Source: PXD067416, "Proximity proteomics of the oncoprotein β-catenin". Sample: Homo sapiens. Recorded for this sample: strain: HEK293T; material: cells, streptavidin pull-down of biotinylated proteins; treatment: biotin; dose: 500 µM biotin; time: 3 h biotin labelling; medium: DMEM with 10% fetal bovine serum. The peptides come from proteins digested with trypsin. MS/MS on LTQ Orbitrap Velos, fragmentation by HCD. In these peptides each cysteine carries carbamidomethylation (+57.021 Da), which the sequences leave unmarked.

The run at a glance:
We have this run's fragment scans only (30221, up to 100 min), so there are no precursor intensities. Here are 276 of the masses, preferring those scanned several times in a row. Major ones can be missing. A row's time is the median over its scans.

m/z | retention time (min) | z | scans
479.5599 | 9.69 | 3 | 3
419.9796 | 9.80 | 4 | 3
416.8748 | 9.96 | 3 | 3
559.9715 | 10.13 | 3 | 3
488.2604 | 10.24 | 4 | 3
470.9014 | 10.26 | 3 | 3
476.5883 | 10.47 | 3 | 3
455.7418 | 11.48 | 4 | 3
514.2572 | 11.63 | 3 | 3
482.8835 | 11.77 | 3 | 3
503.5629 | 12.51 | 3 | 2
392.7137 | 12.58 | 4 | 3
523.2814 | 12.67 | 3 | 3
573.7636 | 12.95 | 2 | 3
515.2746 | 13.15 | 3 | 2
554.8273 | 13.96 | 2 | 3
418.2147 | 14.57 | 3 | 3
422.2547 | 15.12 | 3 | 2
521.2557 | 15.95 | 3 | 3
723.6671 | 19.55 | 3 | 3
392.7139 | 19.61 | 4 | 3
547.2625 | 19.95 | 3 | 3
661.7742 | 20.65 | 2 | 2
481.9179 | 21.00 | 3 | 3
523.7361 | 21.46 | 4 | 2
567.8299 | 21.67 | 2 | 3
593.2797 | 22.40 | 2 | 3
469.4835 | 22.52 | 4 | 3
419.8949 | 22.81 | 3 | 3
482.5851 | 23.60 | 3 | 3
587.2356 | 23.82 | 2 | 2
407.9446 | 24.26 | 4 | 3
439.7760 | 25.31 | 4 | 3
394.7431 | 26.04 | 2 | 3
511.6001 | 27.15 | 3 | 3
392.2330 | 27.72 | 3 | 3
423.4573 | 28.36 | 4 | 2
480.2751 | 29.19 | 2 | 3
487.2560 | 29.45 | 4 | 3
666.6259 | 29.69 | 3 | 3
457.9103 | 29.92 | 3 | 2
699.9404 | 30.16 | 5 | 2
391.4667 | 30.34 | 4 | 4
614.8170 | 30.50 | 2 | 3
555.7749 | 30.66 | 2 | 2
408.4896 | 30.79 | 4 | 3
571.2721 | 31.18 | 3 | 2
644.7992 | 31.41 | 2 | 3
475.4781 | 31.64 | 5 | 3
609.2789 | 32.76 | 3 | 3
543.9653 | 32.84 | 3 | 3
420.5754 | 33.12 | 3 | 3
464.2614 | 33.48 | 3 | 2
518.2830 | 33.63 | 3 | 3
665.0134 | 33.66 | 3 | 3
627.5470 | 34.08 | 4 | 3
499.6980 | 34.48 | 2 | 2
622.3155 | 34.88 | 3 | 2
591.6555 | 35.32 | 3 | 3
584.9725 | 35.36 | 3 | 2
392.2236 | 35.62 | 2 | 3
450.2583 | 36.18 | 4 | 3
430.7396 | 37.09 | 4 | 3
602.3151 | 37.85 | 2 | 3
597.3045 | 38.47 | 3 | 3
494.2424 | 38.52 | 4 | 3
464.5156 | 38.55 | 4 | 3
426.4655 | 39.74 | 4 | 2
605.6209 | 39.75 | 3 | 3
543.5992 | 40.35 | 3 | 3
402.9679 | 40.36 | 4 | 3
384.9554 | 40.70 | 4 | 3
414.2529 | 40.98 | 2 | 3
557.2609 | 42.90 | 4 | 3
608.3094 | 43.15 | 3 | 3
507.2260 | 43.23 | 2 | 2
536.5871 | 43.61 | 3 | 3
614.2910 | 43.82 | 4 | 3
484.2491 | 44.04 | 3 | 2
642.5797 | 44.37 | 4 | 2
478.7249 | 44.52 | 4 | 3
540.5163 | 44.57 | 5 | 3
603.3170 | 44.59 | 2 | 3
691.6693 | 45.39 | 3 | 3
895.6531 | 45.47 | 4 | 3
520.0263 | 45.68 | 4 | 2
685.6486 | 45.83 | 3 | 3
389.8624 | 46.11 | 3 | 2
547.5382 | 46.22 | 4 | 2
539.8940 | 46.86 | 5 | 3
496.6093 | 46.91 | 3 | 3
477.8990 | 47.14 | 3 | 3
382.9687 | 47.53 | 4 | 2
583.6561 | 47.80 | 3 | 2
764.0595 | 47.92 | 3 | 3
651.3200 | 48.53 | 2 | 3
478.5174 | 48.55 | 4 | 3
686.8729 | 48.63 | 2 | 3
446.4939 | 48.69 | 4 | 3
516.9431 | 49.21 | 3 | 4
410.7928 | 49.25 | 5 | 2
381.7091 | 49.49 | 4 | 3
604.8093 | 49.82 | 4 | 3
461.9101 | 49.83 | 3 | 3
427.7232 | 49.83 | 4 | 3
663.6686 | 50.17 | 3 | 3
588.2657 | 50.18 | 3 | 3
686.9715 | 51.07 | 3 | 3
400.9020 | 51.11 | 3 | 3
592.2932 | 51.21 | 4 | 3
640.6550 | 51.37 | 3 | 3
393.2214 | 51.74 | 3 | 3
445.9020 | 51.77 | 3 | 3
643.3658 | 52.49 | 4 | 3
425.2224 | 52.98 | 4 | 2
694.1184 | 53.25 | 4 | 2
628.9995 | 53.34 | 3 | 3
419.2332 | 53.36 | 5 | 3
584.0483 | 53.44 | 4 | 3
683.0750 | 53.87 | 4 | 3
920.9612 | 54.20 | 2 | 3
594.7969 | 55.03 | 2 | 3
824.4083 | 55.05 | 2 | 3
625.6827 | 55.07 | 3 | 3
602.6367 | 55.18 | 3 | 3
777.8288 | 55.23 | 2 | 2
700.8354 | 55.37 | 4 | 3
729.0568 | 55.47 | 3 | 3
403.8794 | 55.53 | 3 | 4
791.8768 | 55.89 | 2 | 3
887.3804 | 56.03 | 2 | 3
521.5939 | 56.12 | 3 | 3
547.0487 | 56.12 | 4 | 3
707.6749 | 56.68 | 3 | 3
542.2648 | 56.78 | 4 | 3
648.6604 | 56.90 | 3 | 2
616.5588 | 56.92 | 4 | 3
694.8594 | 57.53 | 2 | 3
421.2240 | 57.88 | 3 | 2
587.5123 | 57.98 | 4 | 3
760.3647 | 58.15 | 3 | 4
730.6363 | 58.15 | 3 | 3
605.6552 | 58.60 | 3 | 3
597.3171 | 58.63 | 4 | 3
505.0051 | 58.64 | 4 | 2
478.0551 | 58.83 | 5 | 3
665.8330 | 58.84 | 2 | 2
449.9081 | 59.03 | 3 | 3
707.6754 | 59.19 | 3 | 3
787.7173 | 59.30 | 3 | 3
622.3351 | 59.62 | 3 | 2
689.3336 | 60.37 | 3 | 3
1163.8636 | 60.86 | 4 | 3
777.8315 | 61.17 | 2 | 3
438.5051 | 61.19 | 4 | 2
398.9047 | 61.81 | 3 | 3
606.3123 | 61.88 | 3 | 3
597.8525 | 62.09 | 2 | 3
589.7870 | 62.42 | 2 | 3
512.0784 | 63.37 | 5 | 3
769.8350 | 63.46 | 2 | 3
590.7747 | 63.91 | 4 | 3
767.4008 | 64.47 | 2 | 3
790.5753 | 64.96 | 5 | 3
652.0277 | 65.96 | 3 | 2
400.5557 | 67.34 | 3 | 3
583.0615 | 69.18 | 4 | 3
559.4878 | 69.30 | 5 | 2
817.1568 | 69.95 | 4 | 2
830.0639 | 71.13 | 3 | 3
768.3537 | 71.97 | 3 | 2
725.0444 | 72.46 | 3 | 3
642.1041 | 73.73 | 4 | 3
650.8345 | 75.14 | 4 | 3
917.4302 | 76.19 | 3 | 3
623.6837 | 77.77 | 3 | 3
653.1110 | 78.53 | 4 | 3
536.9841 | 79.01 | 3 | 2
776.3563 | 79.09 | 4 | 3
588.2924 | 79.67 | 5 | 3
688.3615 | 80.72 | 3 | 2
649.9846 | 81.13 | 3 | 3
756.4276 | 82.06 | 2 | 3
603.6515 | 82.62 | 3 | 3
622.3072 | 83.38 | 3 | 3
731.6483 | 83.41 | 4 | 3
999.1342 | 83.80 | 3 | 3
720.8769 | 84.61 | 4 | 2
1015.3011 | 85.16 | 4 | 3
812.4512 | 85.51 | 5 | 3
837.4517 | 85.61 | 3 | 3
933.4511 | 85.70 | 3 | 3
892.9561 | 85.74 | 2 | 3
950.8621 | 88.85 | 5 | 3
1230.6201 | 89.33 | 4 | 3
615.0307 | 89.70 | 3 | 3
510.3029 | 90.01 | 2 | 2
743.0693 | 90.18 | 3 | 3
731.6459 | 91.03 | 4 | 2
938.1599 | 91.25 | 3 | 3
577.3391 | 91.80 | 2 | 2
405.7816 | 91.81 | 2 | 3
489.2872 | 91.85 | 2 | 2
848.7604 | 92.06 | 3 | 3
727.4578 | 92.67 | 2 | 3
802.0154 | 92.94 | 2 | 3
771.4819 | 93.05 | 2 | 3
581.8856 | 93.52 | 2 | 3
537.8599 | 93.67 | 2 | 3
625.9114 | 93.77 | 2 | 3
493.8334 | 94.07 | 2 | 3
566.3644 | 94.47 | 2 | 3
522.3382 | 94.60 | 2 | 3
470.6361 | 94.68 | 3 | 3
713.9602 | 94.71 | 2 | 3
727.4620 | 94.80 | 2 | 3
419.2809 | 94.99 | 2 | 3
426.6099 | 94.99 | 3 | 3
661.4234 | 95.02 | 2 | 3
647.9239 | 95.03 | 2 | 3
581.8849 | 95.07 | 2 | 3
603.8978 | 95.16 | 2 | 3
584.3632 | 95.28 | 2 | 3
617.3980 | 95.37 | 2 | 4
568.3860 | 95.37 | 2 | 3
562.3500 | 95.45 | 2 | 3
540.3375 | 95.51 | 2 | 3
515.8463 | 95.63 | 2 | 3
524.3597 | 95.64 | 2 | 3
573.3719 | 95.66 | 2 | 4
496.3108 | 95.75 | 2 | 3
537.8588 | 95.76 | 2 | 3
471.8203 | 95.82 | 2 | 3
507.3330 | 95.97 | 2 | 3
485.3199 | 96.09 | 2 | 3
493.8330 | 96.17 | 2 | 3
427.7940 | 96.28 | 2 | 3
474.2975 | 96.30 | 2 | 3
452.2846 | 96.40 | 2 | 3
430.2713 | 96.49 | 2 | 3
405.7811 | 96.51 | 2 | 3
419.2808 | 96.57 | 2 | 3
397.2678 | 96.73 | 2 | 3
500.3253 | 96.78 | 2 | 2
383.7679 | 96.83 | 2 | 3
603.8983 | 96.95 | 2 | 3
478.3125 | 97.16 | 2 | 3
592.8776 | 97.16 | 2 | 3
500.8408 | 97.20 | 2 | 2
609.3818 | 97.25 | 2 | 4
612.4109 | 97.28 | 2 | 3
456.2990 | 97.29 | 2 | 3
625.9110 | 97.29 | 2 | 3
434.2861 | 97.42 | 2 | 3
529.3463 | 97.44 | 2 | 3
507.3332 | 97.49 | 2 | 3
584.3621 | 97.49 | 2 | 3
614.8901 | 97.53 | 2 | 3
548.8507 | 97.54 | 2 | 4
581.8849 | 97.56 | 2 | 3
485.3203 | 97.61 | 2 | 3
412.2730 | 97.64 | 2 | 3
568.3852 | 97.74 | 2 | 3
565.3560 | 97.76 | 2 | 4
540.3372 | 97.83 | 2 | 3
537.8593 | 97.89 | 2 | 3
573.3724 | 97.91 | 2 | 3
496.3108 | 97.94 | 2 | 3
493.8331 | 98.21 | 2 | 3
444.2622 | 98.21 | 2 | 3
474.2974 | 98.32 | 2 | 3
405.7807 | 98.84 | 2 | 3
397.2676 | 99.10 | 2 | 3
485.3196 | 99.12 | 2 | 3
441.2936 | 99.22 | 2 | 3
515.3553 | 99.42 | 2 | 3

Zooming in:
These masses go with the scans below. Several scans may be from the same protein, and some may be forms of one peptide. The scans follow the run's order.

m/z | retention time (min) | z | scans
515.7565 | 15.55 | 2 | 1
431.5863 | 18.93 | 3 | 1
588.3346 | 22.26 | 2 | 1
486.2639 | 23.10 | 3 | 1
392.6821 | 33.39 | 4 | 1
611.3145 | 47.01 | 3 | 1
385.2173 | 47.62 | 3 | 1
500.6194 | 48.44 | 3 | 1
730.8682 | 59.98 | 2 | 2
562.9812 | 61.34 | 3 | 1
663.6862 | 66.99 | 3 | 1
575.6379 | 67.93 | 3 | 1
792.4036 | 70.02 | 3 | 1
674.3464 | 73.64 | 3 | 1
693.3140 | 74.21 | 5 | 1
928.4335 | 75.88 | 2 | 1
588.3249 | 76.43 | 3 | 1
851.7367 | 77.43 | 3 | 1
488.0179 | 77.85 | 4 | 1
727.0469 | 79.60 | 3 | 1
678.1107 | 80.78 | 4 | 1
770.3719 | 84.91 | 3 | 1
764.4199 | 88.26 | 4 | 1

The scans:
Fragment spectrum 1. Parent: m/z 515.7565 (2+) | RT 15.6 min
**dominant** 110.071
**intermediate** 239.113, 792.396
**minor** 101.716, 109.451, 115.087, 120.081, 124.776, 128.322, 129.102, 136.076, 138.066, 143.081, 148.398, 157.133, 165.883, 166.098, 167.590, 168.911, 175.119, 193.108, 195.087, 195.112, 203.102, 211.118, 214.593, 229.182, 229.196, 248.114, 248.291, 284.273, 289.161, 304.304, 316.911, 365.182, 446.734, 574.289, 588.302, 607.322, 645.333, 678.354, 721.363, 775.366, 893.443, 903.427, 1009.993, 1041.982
Proposed sequence: HTAFIGDRN, confident, 99%
Protein: Phosphopantothenate--cysteine ligase (PPCS, Q9HAB8)
Fragment matches: [(110.071, "H immonium"), (792.396, "y7"), (239.113, "b2"), (893.443, "y8"), (721.363, "y6"), (120.081, "F immonium"), (211.118, "a2"), (775.366, "y7-NH3"), (289.161, "y2"), (574.289, "y5")]

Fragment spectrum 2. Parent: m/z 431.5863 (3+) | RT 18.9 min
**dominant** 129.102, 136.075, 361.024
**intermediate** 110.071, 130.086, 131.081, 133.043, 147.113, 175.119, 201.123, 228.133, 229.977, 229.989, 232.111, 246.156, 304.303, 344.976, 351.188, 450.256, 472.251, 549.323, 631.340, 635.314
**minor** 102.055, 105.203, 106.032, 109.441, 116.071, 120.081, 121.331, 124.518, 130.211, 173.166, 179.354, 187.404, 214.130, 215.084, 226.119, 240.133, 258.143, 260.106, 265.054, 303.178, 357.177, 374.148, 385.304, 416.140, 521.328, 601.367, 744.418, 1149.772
Proposed sequence: GRHVVLGAIENK, confident, 99%
Protein: N-alpha-acetyltransferase 10 (NAA10, P41227)
Fragment matches: [(129.102, "y1-H2O"), (110.071, "H immonium"), (351.188, "b3"), (450.256, "b4"), (147.113, "y1"), (549.323, "b5"), (130.086, "y1-NH3"), (631.340, "y6"), (131.081, "y2++"), (521.328, "a5"), (357.177, "internal-IEN"), (214.130, "b2"), (102.055, "E immonium"), (744.418, "y7")]

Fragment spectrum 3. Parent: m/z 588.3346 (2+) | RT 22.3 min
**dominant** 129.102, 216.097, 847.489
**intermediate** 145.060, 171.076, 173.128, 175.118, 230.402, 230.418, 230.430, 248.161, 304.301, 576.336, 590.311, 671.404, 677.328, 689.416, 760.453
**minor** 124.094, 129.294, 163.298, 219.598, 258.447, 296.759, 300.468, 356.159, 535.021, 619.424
Proposed sequence: SGAISAIKAETK, confident, 99%
Protein: Negative elongation factor E (NELFE, P18615)
Fragment matches: [(847.489, "y8"), (216.097, "b3"), (129.102, "y1-H2O"), (145.060, "b2"), (576.336, "y5"), (689.416, "y6"), (248.161, "y2"), (760.453, "y7"), (671.404, "y6-H2O")]

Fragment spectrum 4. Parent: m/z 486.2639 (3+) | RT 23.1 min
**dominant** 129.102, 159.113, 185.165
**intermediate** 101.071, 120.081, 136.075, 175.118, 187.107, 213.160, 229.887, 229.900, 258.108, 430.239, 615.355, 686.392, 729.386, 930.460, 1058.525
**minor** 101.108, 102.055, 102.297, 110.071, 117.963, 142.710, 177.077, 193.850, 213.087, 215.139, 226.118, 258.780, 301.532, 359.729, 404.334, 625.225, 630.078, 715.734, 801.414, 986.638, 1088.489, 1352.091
Proposed sequence: LVSVQEDAGKSPAR, confident, 99%
Protein: 1-phosphatidylinositol 3-phosphate 5-kinase (PIKFYVE, Q9Y2I7)
Fragment matches: [(185.165, "a2"), (930.460, "y9"), (101.071, "Q immonium"), (175.118, "y1"), (686.392, "y7"), (430.239, "y4"), (615.355, "y6"), (213.160, "b2"), (1058.525, "y10"), (801.414, "y8"), (102.055, "E immonium"), (101.108, "K immonium")]

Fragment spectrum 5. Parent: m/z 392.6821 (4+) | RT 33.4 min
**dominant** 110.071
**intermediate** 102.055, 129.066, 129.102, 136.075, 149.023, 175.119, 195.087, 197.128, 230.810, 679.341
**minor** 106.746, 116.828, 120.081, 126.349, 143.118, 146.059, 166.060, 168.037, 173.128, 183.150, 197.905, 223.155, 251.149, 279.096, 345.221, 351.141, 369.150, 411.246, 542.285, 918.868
Proposed sequence: HGSSEDYLHMVHR, confident, 99%
Protein: Nipped-B-like protein (NIPBL, Q6KC79)
Fragment matches: [(110.071, "H immonium"), (136.075, "Y immonium"), (175.119, "y1"), (102.055, "E immonium"), (195.087, "b2"), (679.341, "y5"), (542.285, "y4"), (223.155, "internal-LH-CO"), (411.246, "y3"), (369.150, "b4"), (351.141, "b4-H2O"), (251.149, "internal-LH"), (279.096, "internal-DY")]

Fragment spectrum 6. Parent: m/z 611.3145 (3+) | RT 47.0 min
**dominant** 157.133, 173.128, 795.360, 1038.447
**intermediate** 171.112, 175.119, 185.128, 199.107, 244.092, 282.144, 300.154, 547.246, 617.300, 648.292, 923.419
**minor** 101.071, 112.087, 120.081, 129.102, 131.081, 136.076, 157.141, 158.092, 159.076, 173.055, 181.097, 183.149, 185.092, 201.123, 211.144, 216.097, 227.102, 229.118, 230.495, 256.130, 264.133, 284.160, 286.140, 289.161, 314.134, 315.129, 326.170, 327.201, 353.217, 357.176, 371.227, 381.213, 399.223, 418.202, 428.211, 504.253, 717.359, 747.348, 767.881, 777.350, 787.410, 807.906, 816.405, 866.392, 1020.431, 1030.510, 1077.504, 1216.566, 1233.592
Proposed sequence: SLPTTVPESPNYRNTR, fairly confident, 90%
Protein: La-related protein 1 (LARP1, Q6PKG0)
Fragment matches: [(173.128, "a2"), (617.300, "y10++"), (175.119, "y1"), (717.359, "y12++"), (504.253, "y8++"), (816.405, "y14++"), (201.123, "b2"), (381.213, "b4-H2O"), (371.227, "a4"), (767.881, "y13++"), (1216.566, "y10-NH3"), (314.134, "internal-PES"), (136.076, "Y immonium"), (399.223, "b4"), (1233.592, "y10"), (326.170, "internal-VPE"), (112.087, "R-NH3 immonium"), (158.092, "y1-NH3")]
Probably co-isolated: ALDGAFTEENR [z=2] - b2 185.128, y2 289.161, b3 300.154, b4 357.176, y3 418.202, b5 428.211, y4 547.246, y5 648.292, y6 795.360, y7 866.392, y8 923.419, y9 1038.447

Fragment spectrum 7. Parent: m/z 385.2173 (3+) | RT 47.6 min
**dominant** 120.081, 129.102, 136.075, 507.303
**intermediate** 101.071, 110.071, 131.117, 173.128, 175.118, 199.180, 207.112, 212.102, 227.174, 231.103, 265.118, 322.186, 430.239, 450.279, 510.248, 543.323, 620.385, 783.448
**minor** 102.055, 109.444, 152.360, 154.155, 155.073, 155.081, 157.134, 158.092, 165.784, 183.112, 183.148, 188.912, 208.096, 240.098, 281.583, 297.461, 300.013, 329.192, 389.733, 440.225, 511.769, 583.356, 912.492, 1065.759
Proposed sequence: LQEYLGKFR, confident, 99%
Protein: La-related protein 1 (LARP1, Q6PKG0)
Fragment matches: [(507.303, "y4"), (136.075, "Y immonium"), (120.081, "F immonium"), (175.118, "y1"), (620.385, "y5"), (783.448, "y6"), (450.279, "y3"), (322.186, "y2"), (101.071, "Q immonium"), (912.492, "y7"), (511.769, "y8-H2O++"), (102.055, "E immonium"), (158.092, "y1-NH3")]

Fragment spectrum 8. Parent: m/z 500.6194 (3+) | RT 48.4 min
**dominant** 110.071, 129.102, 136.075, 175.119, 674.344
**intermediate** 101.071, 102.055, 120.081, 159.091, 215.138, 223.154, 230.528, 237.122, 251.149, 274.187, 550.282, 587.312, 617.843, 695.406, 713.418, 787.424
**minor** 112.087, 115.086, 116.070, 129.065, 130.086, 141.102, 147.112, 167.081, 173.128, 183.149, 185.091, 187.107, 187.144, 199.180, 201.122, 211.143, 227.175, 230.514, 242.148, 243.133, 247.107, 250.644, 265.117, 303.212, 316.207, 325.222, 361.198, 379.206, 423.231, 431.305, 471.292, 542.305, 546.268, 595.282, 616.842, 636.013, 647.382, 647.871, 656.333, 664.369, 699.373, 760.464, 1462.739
Proposed sequence: IEKGALTLSSPEVR, confident, 99%
Protein: Exosome complex exonuclease RRP44 (DIS3, Q9Y2L1)
Fragment matches: [(674.344, "y6"), (175.119, "y1"), (274.187, "y2"), (102.055, "E immonium"), (587.312, "y5"), (713.418, "b7"), (695.406, "b7-H2O"), (215.138, "a2"), (787.424, "y7"), (250.644, "y4++"), (112.087, "R-NH3 immonium"), (656.333, "y6-H2O"), (243.133, "b2"), (242.148, "internal-GAL")]

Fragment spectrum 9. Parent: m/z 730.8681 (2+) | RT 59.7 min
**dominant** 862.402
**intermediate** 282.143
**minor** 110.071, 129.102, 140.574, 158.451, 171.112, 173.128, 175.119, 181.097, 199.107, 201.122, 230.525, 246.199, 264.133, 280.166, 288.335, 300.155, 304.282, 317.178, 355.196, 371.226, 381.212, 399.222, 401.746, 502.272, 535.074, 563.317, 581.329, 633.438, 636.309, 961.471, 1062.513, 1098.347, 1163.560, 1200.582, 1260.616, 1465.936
Against scan 6, this peptide measures about 371.20 Da lighter. Shared peaks include that scan's b2, b4 and y1. Shifted by that mass: scan 6's y10 to 862.402 (y7 here).
Proposed sequence: SLPTTVPESPNYR, fairly confident, 90%
Protein: La-related protein 1 (LARP1, Q6PKG0)
Fragment matches: [(862.402, "y7"), (282.143, "internal-PTT-H2O"), (173.128, "a2"), (1062.513, "y9"), (300.155, "internal-PTT"), (636.309, "y5"), (381.212, "b4-H2O"), (199.107, "internal-PT"), (399.222, "b4"), (1260.616, "y11"), (961.471, "y8"), (371.226, "a4"), (175.119, "y1"), (171.112, "internal-PT-CO"), (201.122, "b2"), (181.097, "internal-PT-H2O"), (1163.560, "y10"), (581.329, "b6-H2O"), (280.166, "b3-H2O")]

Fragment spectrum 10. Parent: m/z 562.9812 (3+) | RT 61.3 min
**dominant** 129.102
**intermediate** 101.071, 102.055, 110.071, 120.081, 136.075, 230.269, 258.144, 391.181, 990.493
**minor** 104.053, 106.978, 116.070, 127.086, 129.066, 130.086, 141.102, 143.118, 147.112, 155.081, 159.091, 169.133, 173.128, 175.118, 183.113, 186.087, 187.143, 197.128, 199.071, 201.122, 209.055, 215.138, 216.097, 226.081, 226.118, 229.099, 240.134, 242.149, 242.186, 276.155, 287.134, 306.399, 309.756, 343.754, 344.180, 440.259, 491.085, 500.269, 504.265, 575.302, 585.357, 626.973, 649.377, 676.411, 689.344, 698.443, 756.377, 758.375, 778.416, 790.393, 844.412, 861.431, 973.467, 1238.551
Proposed sequence: LKTIEIQATNALDEK, confident, 99%
Protein: Leucine zipper transcription factor-like protein 1 (LZTFL1, Q9NQ48)
Fragment matches: [(129.102, "y1-H2O"), (101.071, "Q immonium"), (258.144, "y2-H2O"), (391.181, "y3"), (102.055, "E immonium"), (276.155, "y2"), (790.393, "y7"), (861.431, "y8"), (689.344, "y6"), (575.302, "y5"), (147.112, "y1"), (130.086, "y1-NH3"), (504.265, "y4"), (585.357, "b5"), (242.186, "b2"), (344.180, "internal-TIE"), (287.134, "internal-ATN"), (698.443, "b6"), (778.416, "y14-H2O++")]

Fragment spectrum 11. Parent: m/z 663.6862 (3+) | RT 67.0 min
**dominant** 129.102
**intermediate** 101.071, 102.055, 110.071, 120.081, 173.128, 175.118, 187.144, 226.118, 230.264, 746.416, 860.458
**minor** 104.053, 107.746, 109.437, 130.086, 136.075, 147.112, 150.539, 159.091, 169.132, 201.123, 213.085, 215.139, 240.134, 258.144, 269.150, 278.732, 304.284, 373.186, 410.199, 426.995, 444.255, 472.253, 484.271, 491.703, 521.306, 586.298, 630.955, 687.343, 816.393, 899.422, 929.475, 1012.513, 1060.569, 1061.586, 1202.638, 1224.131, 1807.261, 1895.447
Proposed sequence: LKAMDQEITVNPQFVQK, confident, 99%
Protein: COP9 signalosome complex subunit 3 (COPS3, Q9UNS2)
Fragment matches: [(129.102, "y1-H2O"), (746.416, "y6"), (102.055, "E immonium"), (860.458, "y7"), (101.071, "Q immonium"), (120.081, "F immonium"), (521.306, "y4"), (147.112, "y1"), (130.086, "y1-NH3"), (816.393, "b7"), (472.253, "internal-PQFV"), (258.144, "y2-NH3"), (929.475, "b8"), (1012.513, "b9-H2O"), (1060.569, "y9"), (104.053, "M immonium"), (687.343, "b6"), (373.186, "internal-PQF"), (444.255, "b4")]

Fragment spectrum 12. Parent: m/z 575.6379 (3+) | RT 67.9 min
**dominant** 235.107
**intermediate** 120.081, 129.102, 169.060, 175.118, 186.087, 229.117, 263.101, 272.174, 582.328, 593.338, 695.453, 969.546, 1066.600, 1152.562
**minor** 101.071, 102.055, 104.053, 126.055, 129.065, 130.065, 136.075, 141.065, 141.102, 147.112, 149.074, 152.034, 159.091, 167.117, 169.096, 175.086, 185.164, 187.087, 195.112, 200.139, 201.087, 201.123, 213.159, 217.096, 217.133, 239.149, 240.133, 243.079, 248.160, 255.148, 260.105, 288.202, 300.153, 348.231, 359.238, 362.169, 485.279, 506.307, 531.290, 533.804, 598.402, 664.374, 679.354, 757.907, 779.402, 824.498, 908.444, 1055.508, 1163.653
Proposed sequence: DFVEAPPPKVNPWTK, confident, 99%
Protein: La-related protein 1 (LARP1, Q6PKG0)
Fragment matches: [(235.107, "a2"), (263.101, "b2"), (120.081, "F immonium"), (129.102, "y1-H2O"), (1066.600, "y9"), (582.328, "y10++"), (969.546, "y8"), (533.804, "y9++"), (159.091, "W immonium"), (248.160, "y2"), (102.055, "E immonium"), (531.290, "y4"), (147.112, "y1"), (300.153, "internal-VEA"), (362.169, "b3"), (1163.653, "y10"), (485.279, "y8++")]
Probably co-isolated: GQMQKPFEDASFALR [z=3] - y1 175.118, b2 186.087, y2 288.202, y3 359.238, y4 506.307, y5 593.338, y6 664.374, y7 779.402, y8 908.444, y9 1055.508, y10 1152.562

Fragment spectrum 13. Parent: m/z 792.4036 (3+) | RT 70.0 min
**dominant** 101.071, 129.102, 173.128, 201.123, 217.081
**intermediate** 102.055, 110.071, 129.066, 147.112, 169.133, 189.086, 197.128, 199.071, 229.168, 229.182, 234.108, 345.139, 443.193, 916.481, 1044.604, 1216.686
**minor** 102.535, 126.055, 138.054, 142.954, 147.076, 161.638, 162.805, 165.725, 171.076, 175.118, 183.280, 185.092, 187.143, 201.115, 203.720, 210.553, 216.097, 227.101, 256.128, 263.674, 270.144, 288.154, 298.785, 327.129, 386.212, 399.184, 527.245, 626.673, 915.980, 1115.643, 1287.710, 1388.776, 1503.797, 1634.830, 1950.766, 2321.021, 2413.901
Proposed sequence: SLSEQPVMDTATATEQAKQLVK, fairly confident, 90%
Protein: Negative elongation factor E (NELFE, P18615)
Fragment matches: [(173.128, "a2"), (129.102, "y1-H2O"), (201.123, "b2"), (101.071, "Q immonium"), (345.139, "internal-SEQ"), (443.193, "internal-PVMD"), (1216.686, "y11"), (916.481, "y17++ isotope"), (102.055, "E immonium"), (147.112, "y1"), (1044.604, "y9"), (1115.643, "y10"), (288.154, "b3"), (915.980, "y17++"), (270.144, "b3-H2O"), (1634.830, "y15"), (399.184, "b4-H2O"), (1388.776, "y13"), (327.129, "internal-SEQ-H2O"), (1287.710, "y12"), (1503.797, "y14"), (527.245, "b5-H2O")]

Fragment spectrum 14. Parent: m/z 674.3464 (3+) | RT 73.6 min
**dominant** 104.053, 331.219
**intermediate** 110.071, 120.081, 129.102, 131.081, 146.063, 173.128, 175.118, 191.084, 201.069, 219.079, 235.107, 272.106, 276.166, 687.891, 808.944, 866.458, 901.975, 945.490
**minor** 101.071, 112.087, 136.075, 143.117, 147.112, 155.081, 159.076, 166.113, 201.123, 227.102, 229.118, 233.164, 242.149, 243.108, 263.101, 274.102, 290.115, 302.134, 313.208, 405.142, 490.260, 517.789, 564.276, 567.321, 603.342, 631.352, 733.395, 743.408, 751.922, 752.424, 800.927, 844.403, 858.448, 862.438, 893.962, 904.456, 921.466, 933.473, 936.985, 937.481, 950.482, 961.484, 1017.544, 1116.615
Proposed sequence: MSADNQLQVIFITNDRR, confident, 99%
Protein: Exosome complex exonuclease RRP44 (DIS3, Q9Y2L1)
Fragment matches: [(104.053, "M immonium"), (331.219, "y2"), (191.084, "a2"), (945.490, "y16++"), (808.944, "y13++"), (219.079, "b2"), (901.975, "y15++"), (866.458, "y14++"), (175.118, "y1"), (201.069, "b2-H2O"), (272.106, "b3-H2O"), (687.891, "y11++"), (120.081, "F immonium"), (131.081, "internal-SA-CO"), (101.071, "Q immonium"), (159.076, "internal-SA"), (631.352, "y10++"), (937.481, "y16-NH3++ isotope"), (1017.544, "y8-NH3"), (904.456, "y7-NH3"), (243.108, "internal-NQ"), (567.321, "y9++"), (752.424, "y12++ isotope"), (274.102, "internal-SAD"), (166.113, "y2++"), (936.985, "y16-NH3++"), (751.922, "y12++"), (517.789, "y8++"), (112.087, "R-NH3 immonium"), (242.149, "internal-QL"), (313.208, "y2-H2O"), (743.408, "y12-NH3++"), (1116.615, "y9-NH3"), (405.142, "b4"), (290.115, "b3")]

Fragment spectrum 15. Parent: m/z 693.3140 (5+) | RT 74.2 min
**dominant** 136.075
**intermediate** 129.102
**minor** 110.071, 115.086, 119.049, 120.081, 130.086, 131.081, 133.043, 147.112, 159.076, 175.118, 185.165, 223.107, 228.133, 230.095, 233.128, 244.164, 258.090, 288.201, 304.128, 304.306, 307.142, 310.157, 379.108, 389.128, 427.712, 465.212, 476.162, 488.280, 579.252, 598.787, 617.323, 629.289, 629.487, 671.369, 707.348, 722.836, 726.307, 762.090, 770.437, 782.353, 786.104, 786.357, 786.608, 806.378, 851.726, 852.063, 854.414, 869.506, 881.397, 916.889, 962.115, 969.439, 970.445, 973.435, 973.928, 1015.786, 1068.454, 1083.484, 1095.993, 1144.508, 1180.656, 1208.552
Proposed sequence: ASYPCMSLHGGIDQYDRDSIINDFKNGTCK, fairly confident, 90%
Protein: Probable ATP-dependent RNA helicase DDX46 (DDX46, Q7L014)
Fragment matches: [(136.075, "Y immonium"), (129.102, "y1-H2O"), (579.252, "y5"), (120.081, "F immonium"), (258.090, "internal-PC"), (110.071, "H immonium"), (159.076, "b2"), (131.081, "a2"), (304.128, "b3-H2O"), (427.712, "y7++"), (1083.484, "y9"), (147.112, "y1"), (707.348, "y6"), (133.043, "C(cam) immonium"), (230.095, "internal-PC-CO"), (465.212, "y4"), (852.063, "y22+++ isotope"), (228.133, "internal-IN"), (307.142, "y2"), (854.414, "y7"), (726.307, "internal-PCMSLH"), (1208.552, "y21++"), (476.162, "internal-PCMS"), (1068.454, "b19-H2O++"), (130.086, "y1-NH3"), (969.439, "y8"), (851.726, "y22+++"), (389.128, "internal-PCM"), (379.108, "internal-CMS"), (598.787, "y10++")]

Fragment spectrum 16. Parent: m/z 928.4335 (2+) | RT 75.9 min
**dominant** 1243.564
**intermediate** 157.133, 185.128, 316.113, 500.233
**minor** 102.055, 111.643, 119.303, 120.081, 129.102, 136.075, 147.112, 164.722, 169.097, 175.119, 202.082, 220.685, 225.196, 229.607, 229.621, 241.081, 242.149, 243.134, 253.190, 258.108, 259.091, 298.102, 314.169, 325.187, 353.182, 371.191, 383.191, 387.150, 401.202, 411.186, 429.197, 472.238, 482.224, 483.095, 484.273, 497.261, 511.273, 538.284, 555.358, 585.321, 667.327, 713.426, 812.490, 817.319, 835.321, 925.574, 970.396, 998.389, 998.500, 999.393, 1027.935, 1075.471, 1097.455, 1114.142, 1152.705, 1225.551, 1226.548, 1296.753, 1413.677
Proposed sequence: AIEEGIPAFTCEEYVK, fairly confident, 90%
Protein: Exosome complex exonuclease RRP44 (DIS3, Q9Y2L1)
Fragment matches: [(1243.564, "y10"), (500.233, "b5"), (157.133, "a2"), (185.128, "b2"), (316.113, "internal-EEG"), (259.091, "internal-EE"), (129.102, "y1-H2O"), (314.169, "b3"), (472.238, "a5"), (298.102, "internal-EEG-H2O"), (482.224, "b5-H2O"), (429.197, "internal-IEEG"), (538.284, "y4"), (102.055, "E immonium"), (120.081, "F immonium"), (169.097, "internal-PA"), (243.134, "internal-IE"), (1226.548, "y10-H2O isotope"), (147.112, "y1"), (1413.677, "y12"), (667.327, "y5"), (136.075, "Y immonium"), (241.081, "internal-EE-H2O"), (1225.551, "y10-H2O"), (1075.471, "y8")]

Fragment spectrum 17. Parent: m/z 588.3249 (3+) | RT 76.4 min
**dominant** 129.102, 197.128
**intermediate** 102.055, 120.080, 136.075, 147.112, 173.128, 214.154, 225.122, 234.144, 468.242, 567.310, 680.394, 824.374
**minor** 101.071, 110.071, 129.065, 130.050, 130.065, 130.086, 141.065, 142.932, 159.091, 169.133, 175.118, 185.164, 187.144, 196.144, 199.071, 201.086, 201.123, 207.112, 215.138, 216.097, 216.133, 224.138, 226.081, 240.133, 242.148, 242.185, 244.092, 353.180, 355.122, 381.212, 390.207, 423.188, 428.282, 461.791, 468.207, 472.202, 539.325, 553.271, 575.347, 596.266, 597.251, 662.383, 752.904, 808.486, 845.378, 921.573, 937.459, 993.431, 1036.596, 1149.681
Proposed sequence: QLENELDLKLVSFSK, confident, 99%
Protein: Golgi SNAP receptor complex member 1 (GOSR1, O95249)
Fragment matches: [(129.102, "y1-H2O"), (120.080, "F immonium"), (102.055, "E immonium"), (680.394, "y6"), (468.242, "y4"), (234.144, "y2"), (824.374, "b7-H2O"), (567.310, "y5"), (214.154, "a2"), (147.112, "y1"), (225.122, "b2-NH3"), (101.071, "a1"), (808.486, "y7"), (244.092, "internal-EN"), (130.086, "y1-NH3"), (226.081, "internal-EN-H2O"), (1036.596, "y9"), (596.266, "b5-H2O"), (224.138, "b2-H2O"), (381.212, "y3"), (921.573, "y8"), (937.459, "b8-H2O"), (242.148, "b2"), (1149.681, "y10"), (468.207, "b4-NH3"), (242.185, "internal-LK"), (216.097, "internal-EN-CO"), (353.180, "b3-H2O"), (216.133, "y2-H2O"), (575.347, "y10++"), (597.251, "b5-NH3"), (662.383, "y6-H2O"), (472.202, "internal-NELD"), (428.282, "internal-KLVS")]

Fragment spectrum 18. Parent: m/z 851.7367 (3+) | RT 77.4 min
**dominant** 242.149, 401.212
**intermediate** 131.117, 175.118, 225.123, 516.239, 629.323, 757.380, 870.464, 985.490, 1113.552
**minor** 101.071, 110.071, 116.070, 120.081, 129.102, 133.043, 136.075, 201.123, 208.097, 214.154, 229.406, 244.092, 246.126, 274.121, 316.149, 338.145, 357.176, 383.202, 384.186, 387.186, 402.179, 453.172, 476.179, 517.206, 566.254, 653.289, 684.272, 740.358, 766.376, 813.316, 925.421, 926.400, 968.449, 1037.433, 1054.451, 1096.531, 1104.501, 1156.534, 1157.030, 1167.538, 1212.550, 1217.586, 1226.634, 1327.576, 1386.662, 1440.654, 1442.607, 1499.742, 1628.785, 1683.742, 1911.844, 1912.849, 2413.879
Proposed sequence: LQCSLDAHEICLQDIQLDPER, confident, 99%
Protein: GA-binding protein alpha chain (GABPA, Q06546)
Fragment matches: [(401.212, "y3"), (242.149, "b2"), (757.380, "y6"), (985.490, "y8"), (870.464, "y7"), (175.118, "y1"), (225.123, "b2-NH3"), (629.323, "y5"), (516.239, "y4"), (1113.552, "y9"), (1386.662, "y11"), (1226.634, "y10"), (1054.451, "b9"), (110.071, "H immonium"), (1167.538, "b10"), (402.179, "b3"), (1499.742, "y12"), (133.043, "C(cam) immonium"), (101.071, "Q immonium"), (387.186, "internal-SLDA"), (1157.030, "y19++ isotope"), (1327.576, "b11"), (1628.785, "y13"), (357.176, "internal-LQD"), (1096.531, "y9-NH3"), (384.186, "y3-NH3"), (740.358, "y6-NH3"), (214.154, "a2"), (316.149, "internal-SLD"), (1037.433, "b9-NH3"), (244.092, "internal-QD"), (274.121, "internal-IC"), (453.172, "internal-DAHE"), (1440.654, "b12"), (517.206, "internal-CLQD"), (1156.534, "y19++"), (201.123, "internal-SL"), (338.145, "internal-AHE"), (925.421, "b8"), (383.202, "y3-H2O"), (476.179, "internal-CSLD"), (1683.742, "b14"), (246.126, "internal-IC-CO")]

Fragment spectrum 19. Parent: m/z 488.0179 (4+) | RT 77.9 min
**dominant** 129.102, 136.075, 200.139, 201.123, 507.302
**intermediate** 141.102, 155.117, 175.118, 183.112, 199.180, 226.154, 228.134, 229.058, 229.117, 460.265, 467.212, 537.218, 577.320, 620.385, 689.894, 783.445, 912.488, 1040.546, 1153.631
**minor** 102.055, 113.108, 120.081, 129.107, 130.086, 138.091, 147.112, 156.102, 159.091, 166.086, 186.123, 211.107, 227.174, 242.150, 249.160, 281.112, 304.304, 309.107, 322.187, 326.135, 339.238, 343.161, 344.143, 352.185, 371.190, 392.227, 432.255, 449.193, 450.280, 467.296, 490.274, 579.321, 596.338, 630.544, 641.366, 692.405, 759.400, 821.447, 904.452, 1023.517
Relative to scan 7, this peptide measures about 795.41 Da heavier. Shared peaks include that scan's y1, y2, y3, y4, y5, y6 and y7.
Proposed sequence: NLDIDPKLQEYLGKFR, confident, 99%
Protein: La-related protein 1 (LARP1, Q6PKG0)
Fragment matches: [(200.139, "a2"), (201.123, "internal-LD-CO"), (507.302, "y4"), (136.075, "Y immonium"), (620.385, "y5"), (229.117, "internal-LD"), (228.134, "b2"), (226.154, "internal-PK"), (460.265, "y11+++"), (689.894, "y11++"), (912.488, "y7"), (783.445, "y6"), (1040.546, "y8"), (175.118, "y1"), (1153.631, "y9"), (577.320, "y9++"), (120.081, "F immonium"), (759.400, "internal-PKLQEY"), (339.238, "internal-PKL"), (242.150, "internal-LQ"), (211.107, "b2-NH3"), (322.187, "y2"), (343.161, "b3"), (596.338, "internal-PKLQE"), (450.280, "y3"), (102.055, "E immonium"), (344.143, "internal-DID"), (392.227, "y6++"), (641.366, "y10++"), (371.190, "internal-LQE"), (186.123, "internal-GK"), (326.135, "b3-NH3"), (467.296, "internal-PKLQ"), (1023.517, "y8-NH3"), (490.274, "y4-NH3")]

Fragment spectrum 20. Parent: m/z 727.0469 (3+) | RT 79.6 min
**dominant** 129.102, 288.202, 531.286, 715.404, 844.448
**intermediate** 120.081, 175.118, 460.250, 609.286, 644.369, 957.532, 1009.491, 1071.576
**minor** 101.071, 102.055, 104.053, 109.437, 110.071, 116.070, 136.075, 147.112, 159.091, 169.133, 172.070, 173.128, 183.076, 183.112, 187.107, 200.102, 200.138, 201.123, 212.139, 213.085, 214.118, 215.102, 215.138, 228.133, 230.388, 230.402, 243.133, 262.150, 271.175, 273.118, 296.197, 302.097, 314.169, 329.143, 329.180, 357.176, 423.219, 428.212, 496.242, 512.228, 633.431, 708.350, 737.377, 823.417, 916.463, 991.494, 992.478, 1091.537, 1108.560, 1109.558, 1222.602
Proposed sequence: NGTKPPLDADVNLEAIAGDLR, confident, 99%
Protein: Nuclear valosin-containing protein-like (NVL, O15381)
Fragment matches: [(288.202, "y2"), (715.404, "y7"), (844.448, "y8"), (531.286, "y5"), (1009.491, "b10"), (644.369, "y6"), (460.250, "y4"), (175.118, "y1"), (1071.576, "y10"), (609.286, "internal-PPLDAD"), (957.532, "y9"), (228.133, "internal-NL"), (200.138, "internal-NL-CO"), (102.055, "E immonium"), (215.138, "internal-LE-CO"), (1222.602, "b12"), (1109.558, "b11 isotope"), (243.133, "internal-LE"), (273.118, "b3"), (1108.560, "b11"), (172.070, "b2"), (214.118, "internal-VN"), (496.242, "b10-H2O++"), (329.143, "internal-DVN"), (302.097, "internal-DAD"), (215.102, "internal-DV"), (314.169, "internal-LEA"), (357.176, "internal-NLE"), (428.212, "internal-NLEA"), (187.107, "internal-DV-CO"), (271.175, "y2-NH3"), (423.219, "internal-PPLD"), (1091.537, "b11-NH3")]

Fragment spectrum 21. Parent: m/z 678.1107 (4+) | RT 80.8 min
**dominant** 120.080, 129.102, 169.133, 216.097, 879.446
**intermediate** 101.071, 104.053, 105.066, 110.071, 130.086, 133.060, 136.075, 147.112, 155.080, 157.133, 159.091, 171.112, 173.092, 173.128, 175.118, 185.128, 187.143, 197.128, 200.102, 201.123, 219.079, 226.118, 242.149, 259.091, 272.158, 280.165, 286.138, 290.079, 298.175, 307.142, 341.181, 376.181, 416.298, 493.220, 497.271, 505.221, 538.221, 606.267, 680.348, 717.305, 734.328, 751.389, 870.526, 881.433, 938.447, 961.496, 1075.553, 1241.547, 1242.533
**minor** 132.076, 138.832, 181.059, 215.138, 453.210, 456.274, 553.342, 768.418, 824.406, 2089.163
Proposed sequence: MQLHGIAQPVTAVALATASLQTEKDN as its M+2 isotope, fairly confident, 90%
Protein: GA-binding protein alpha chain (GABPA, Q06546)
Fragment matches: [(879.446, "b8"), (101.071, "Q immonium"), (104.053, "M immonium"), (493.220, "b4-NH3"), (606.267, "y5"), (298.175, "internal-PVT"), (280.165, "internal-PVT-H2O"), (717.305, "y6-NH3"), (242.149, "internal-GIA"), (734.328, "y6"), (751.389, "b7"), (133.060, "y1"), (376.181, "y3"), (680.348, "b6"), (110.071, "H immonium"), (505.221, "y4"), (1075.553, "b10"), (272.158, "internal-VTA")]

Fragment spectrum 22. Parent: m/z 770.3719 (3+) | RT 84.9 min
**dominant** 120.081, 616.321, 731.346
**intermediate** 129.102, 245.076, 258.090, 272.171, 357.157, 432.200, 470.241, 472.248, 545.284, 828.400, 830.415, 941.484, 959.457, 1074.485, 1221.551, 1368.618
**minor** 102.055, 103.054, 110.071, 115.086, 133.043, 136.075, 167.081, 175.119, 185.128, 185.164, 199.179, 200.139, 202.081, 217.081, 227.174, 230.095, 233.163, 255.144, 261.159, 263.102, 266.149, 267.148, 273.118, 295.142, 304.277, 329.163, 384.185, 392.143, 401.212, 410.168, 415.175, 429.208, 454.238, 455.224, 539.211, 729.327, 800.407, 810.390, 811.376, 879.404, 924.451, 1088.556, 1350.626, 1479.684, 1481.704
Proposed sequence: AKNSAPCVIFFDEVDALCPR, confident, 98%
Protein: Nuclear valosin-containing protein-like (NVL, O15381)
Fragment matches: [(731.346, "y6"), (120.081, "F immonium"), (616.321, "y5"), (432.200, "y3"), (1074.485, "y9"), (830.415, "y7"), (272.171, "y2"), (1221.551, "y10"), (357.157, "internal-PCV"), (545.284, "y4"), (959.457, "y8"), (828.400, "b8"), (941.484, "b9"), (1368.618, "y11"), (472.248, "b5"), (245.076, "internal-DE"), (470.241, "internal-PCVI"), (258.090, "internal-PC"), (267.148, "internal-FF-CO"), (175.119, "y1"), (1088.556, "b10"), (410.168, "internal-FFD"), (263.102, "internal-FD"), (729.327, "b7"), (401.212, "b4"), (200.139, "b2"), (255.144, "y2-NH3"), (454.238, "b5-H2O"), (415.175, "y3-NH3"), (811.376, "b8-NH3"), (455.224, "b5-NH3"), (102.055, "E immonium"), (230.095, "internal-PC-CO"), (392.143, "internal-FDE"), (295.142, "internal-FF"), (261.159, "internal-IF"), (539.211, "internal-FFDE"), (1481.704, "y12"), (133.043, "C(cam) immonium"), (217.081, "internal-DE-CO"), (924.451, "b9-NH3"), (233.163, "internal-IF-CO"), (202.081, "internal-NS"), (810.390, "b8-H2O"), (384.185, "b4-NH3"), (273.118, "internal-NSA"), (800.407, "a8"), (1479.684, "b13"), (185.128, "internal-AL")]

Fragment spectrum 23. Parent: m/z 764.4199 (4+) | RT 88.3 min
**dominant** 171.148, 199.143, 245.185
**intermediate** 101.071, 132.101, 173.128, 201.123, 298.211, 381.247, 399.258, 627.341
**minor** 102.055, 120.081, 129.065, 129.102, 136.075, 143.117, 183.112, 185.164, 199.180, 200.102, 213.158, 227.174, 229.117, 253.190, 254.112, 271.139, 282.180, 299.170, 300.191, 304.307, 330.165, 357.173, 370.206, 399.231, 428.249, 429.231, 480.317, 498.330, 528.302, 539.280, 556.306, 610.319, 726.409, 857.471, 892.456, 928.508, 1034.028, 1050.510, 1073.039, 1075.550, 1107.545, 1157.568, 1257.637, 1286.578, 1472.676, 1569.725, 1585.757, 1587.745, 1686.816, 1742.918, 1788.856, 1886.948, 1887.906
Proposed sequence: VVVTVEQTEEELERAASTIKEVAQAVLL, fairly confident, 90%
Protein: Serine palmitoyltransferase 1 (SPTLC1, O15269)
Fragment matches: [(199.143, "b2"), (171.148, "a2"), (245.185, "y2"), (132.101, "y1"), (381.247, "b4-H2O"), (298.211, "b3"), (201.123, "internal-VT"), (101.071, "Q immonium"), (399.258, "b4"), (173.128, "internal-VT-CO"), (480.317, "b5-H2O"), (282.180, "internal-VVT-H2O"), (428.249, "internal-KEVA"), (213.158, "internal-VL"), (183.112, "internal-VT-H2O"), (300.191, "internal-VVT"), (200.102, "internal-AQ"), (299.170, "internal-VAQ"), (229.117, "internal-VE"), (271.139, "internal-AQA"), (185.164, "internal-VL-CO"), (102.055, "E immonium"), (429.231, "internal-VTVE"), (498.330, "b5"), (399.231, "internal-LER"), (370.206, "internal-VAQA"), (330.165, "internal-TVE"), (357.173, "internal-VEQ"), (227.174, "y2-H2O"), (892.456, "b16++"), (1034.028, "b19-H2O++")]

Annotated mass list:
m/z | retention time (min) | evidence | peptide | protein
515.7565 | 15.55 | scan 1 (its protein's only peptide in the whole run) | HTAFIGDRN | PPCS (rests on one peptide)
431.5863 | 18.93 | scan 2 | GRHVVLGAIENK | NAA10
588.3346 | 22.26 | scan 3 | SGAISAIKAETK | NELFE
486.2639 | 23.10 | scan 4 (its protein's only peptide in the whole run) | LVSVQEDAGKSPAR | PIKFYVE (rests on one peptide)
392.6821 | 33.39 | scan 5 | HGSSEDYLHMVHR | NIPBL
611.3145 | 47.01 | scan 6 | SLPTTVPESPNYRNTR | LARP1
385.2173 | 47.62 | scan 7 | LQEYLGKFR | LARP1
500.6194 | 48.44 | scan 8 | IEKGALTLSSPEVR | DIS3
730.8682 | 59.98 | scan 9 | SLPTTVPESPNYR | LARP1
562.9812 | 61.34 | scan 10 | LKTIEIQATNALDEK | LZTFL1
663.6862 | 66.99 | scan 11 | LKAMDQEITVNPQFVQK | COPS3
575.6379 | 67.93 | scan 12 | DFVEAPPPKVNPWTK | LARP1
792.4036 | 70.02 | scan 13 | SLSEQPVMDTATATEQAKQLVK | NELFE
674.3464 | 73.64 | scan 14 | MSADNQLQVIFITNDRR | DIS3
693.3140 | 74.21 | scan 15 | ASYPCMSLHGGIDQYDRDSIINDFKNGTCK | DDX46
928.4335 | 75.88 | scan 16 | AIEEGIPAFTCEEYVK | DIS3
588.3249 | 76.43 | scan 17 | QLENELDLKLVSFSK | GOSR1
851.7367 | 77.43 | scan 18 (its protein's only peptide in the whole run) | LQCSLDAHEICLQDIQLDPER | GABPA (rests on one peptide)
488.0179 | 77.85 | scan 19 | NLDIDPKLQEYLGKFR | LARP1
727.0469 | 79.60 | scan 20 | NGTKPPLDADVNLEAIAGDLR | NVL
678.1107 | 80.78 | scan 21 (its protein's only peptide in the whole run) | MQLHGIAQPVTAVALATASLQTEKDN as its M+2 isotope | GABPA (rests on one peptide)
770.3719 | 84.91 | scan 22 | AKNSAPCVIFFDEVDALCPR | NVL
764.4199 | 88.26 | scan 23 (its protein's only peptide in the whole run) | VVVTVEQTEEELERAASTIKEVAQAVLL | SPTLC1 (rests on one peptide)

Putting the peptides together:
- Scans 3 and 13: 2 peptides of Negative elongation factor E (NELFE, P18615). These scans cover residues 49-82 of its 380 residues.
- Scans 6, 7, 9, 12 and 19: 5 peptides of La-related protein 1 (LARP1, Q6PKG0). These scans cover residues 115-129, 766-781 and 1004-1019 of its 1096 residues.
- Scans 8, 14 and 16: 3 peptides of Exosome complex exonuclease RRP44 (DIS3, Q9Y2L1). These scans cover residues 163-179, 184-199 and 625-638 of its 958 residues.
- Scans 18 and 21: 2 peptides of GA-binding protein alpha chain (GABPA, Q06546). These scans cover residues 59-79 and 429-454 of its 454 residues.
- Scans 20 and 22: 2 peptides of Nuclear valosin-containing protein-like (NVL, O15381). These scans cover residues 670-689 and 764-784 of its 856 residues.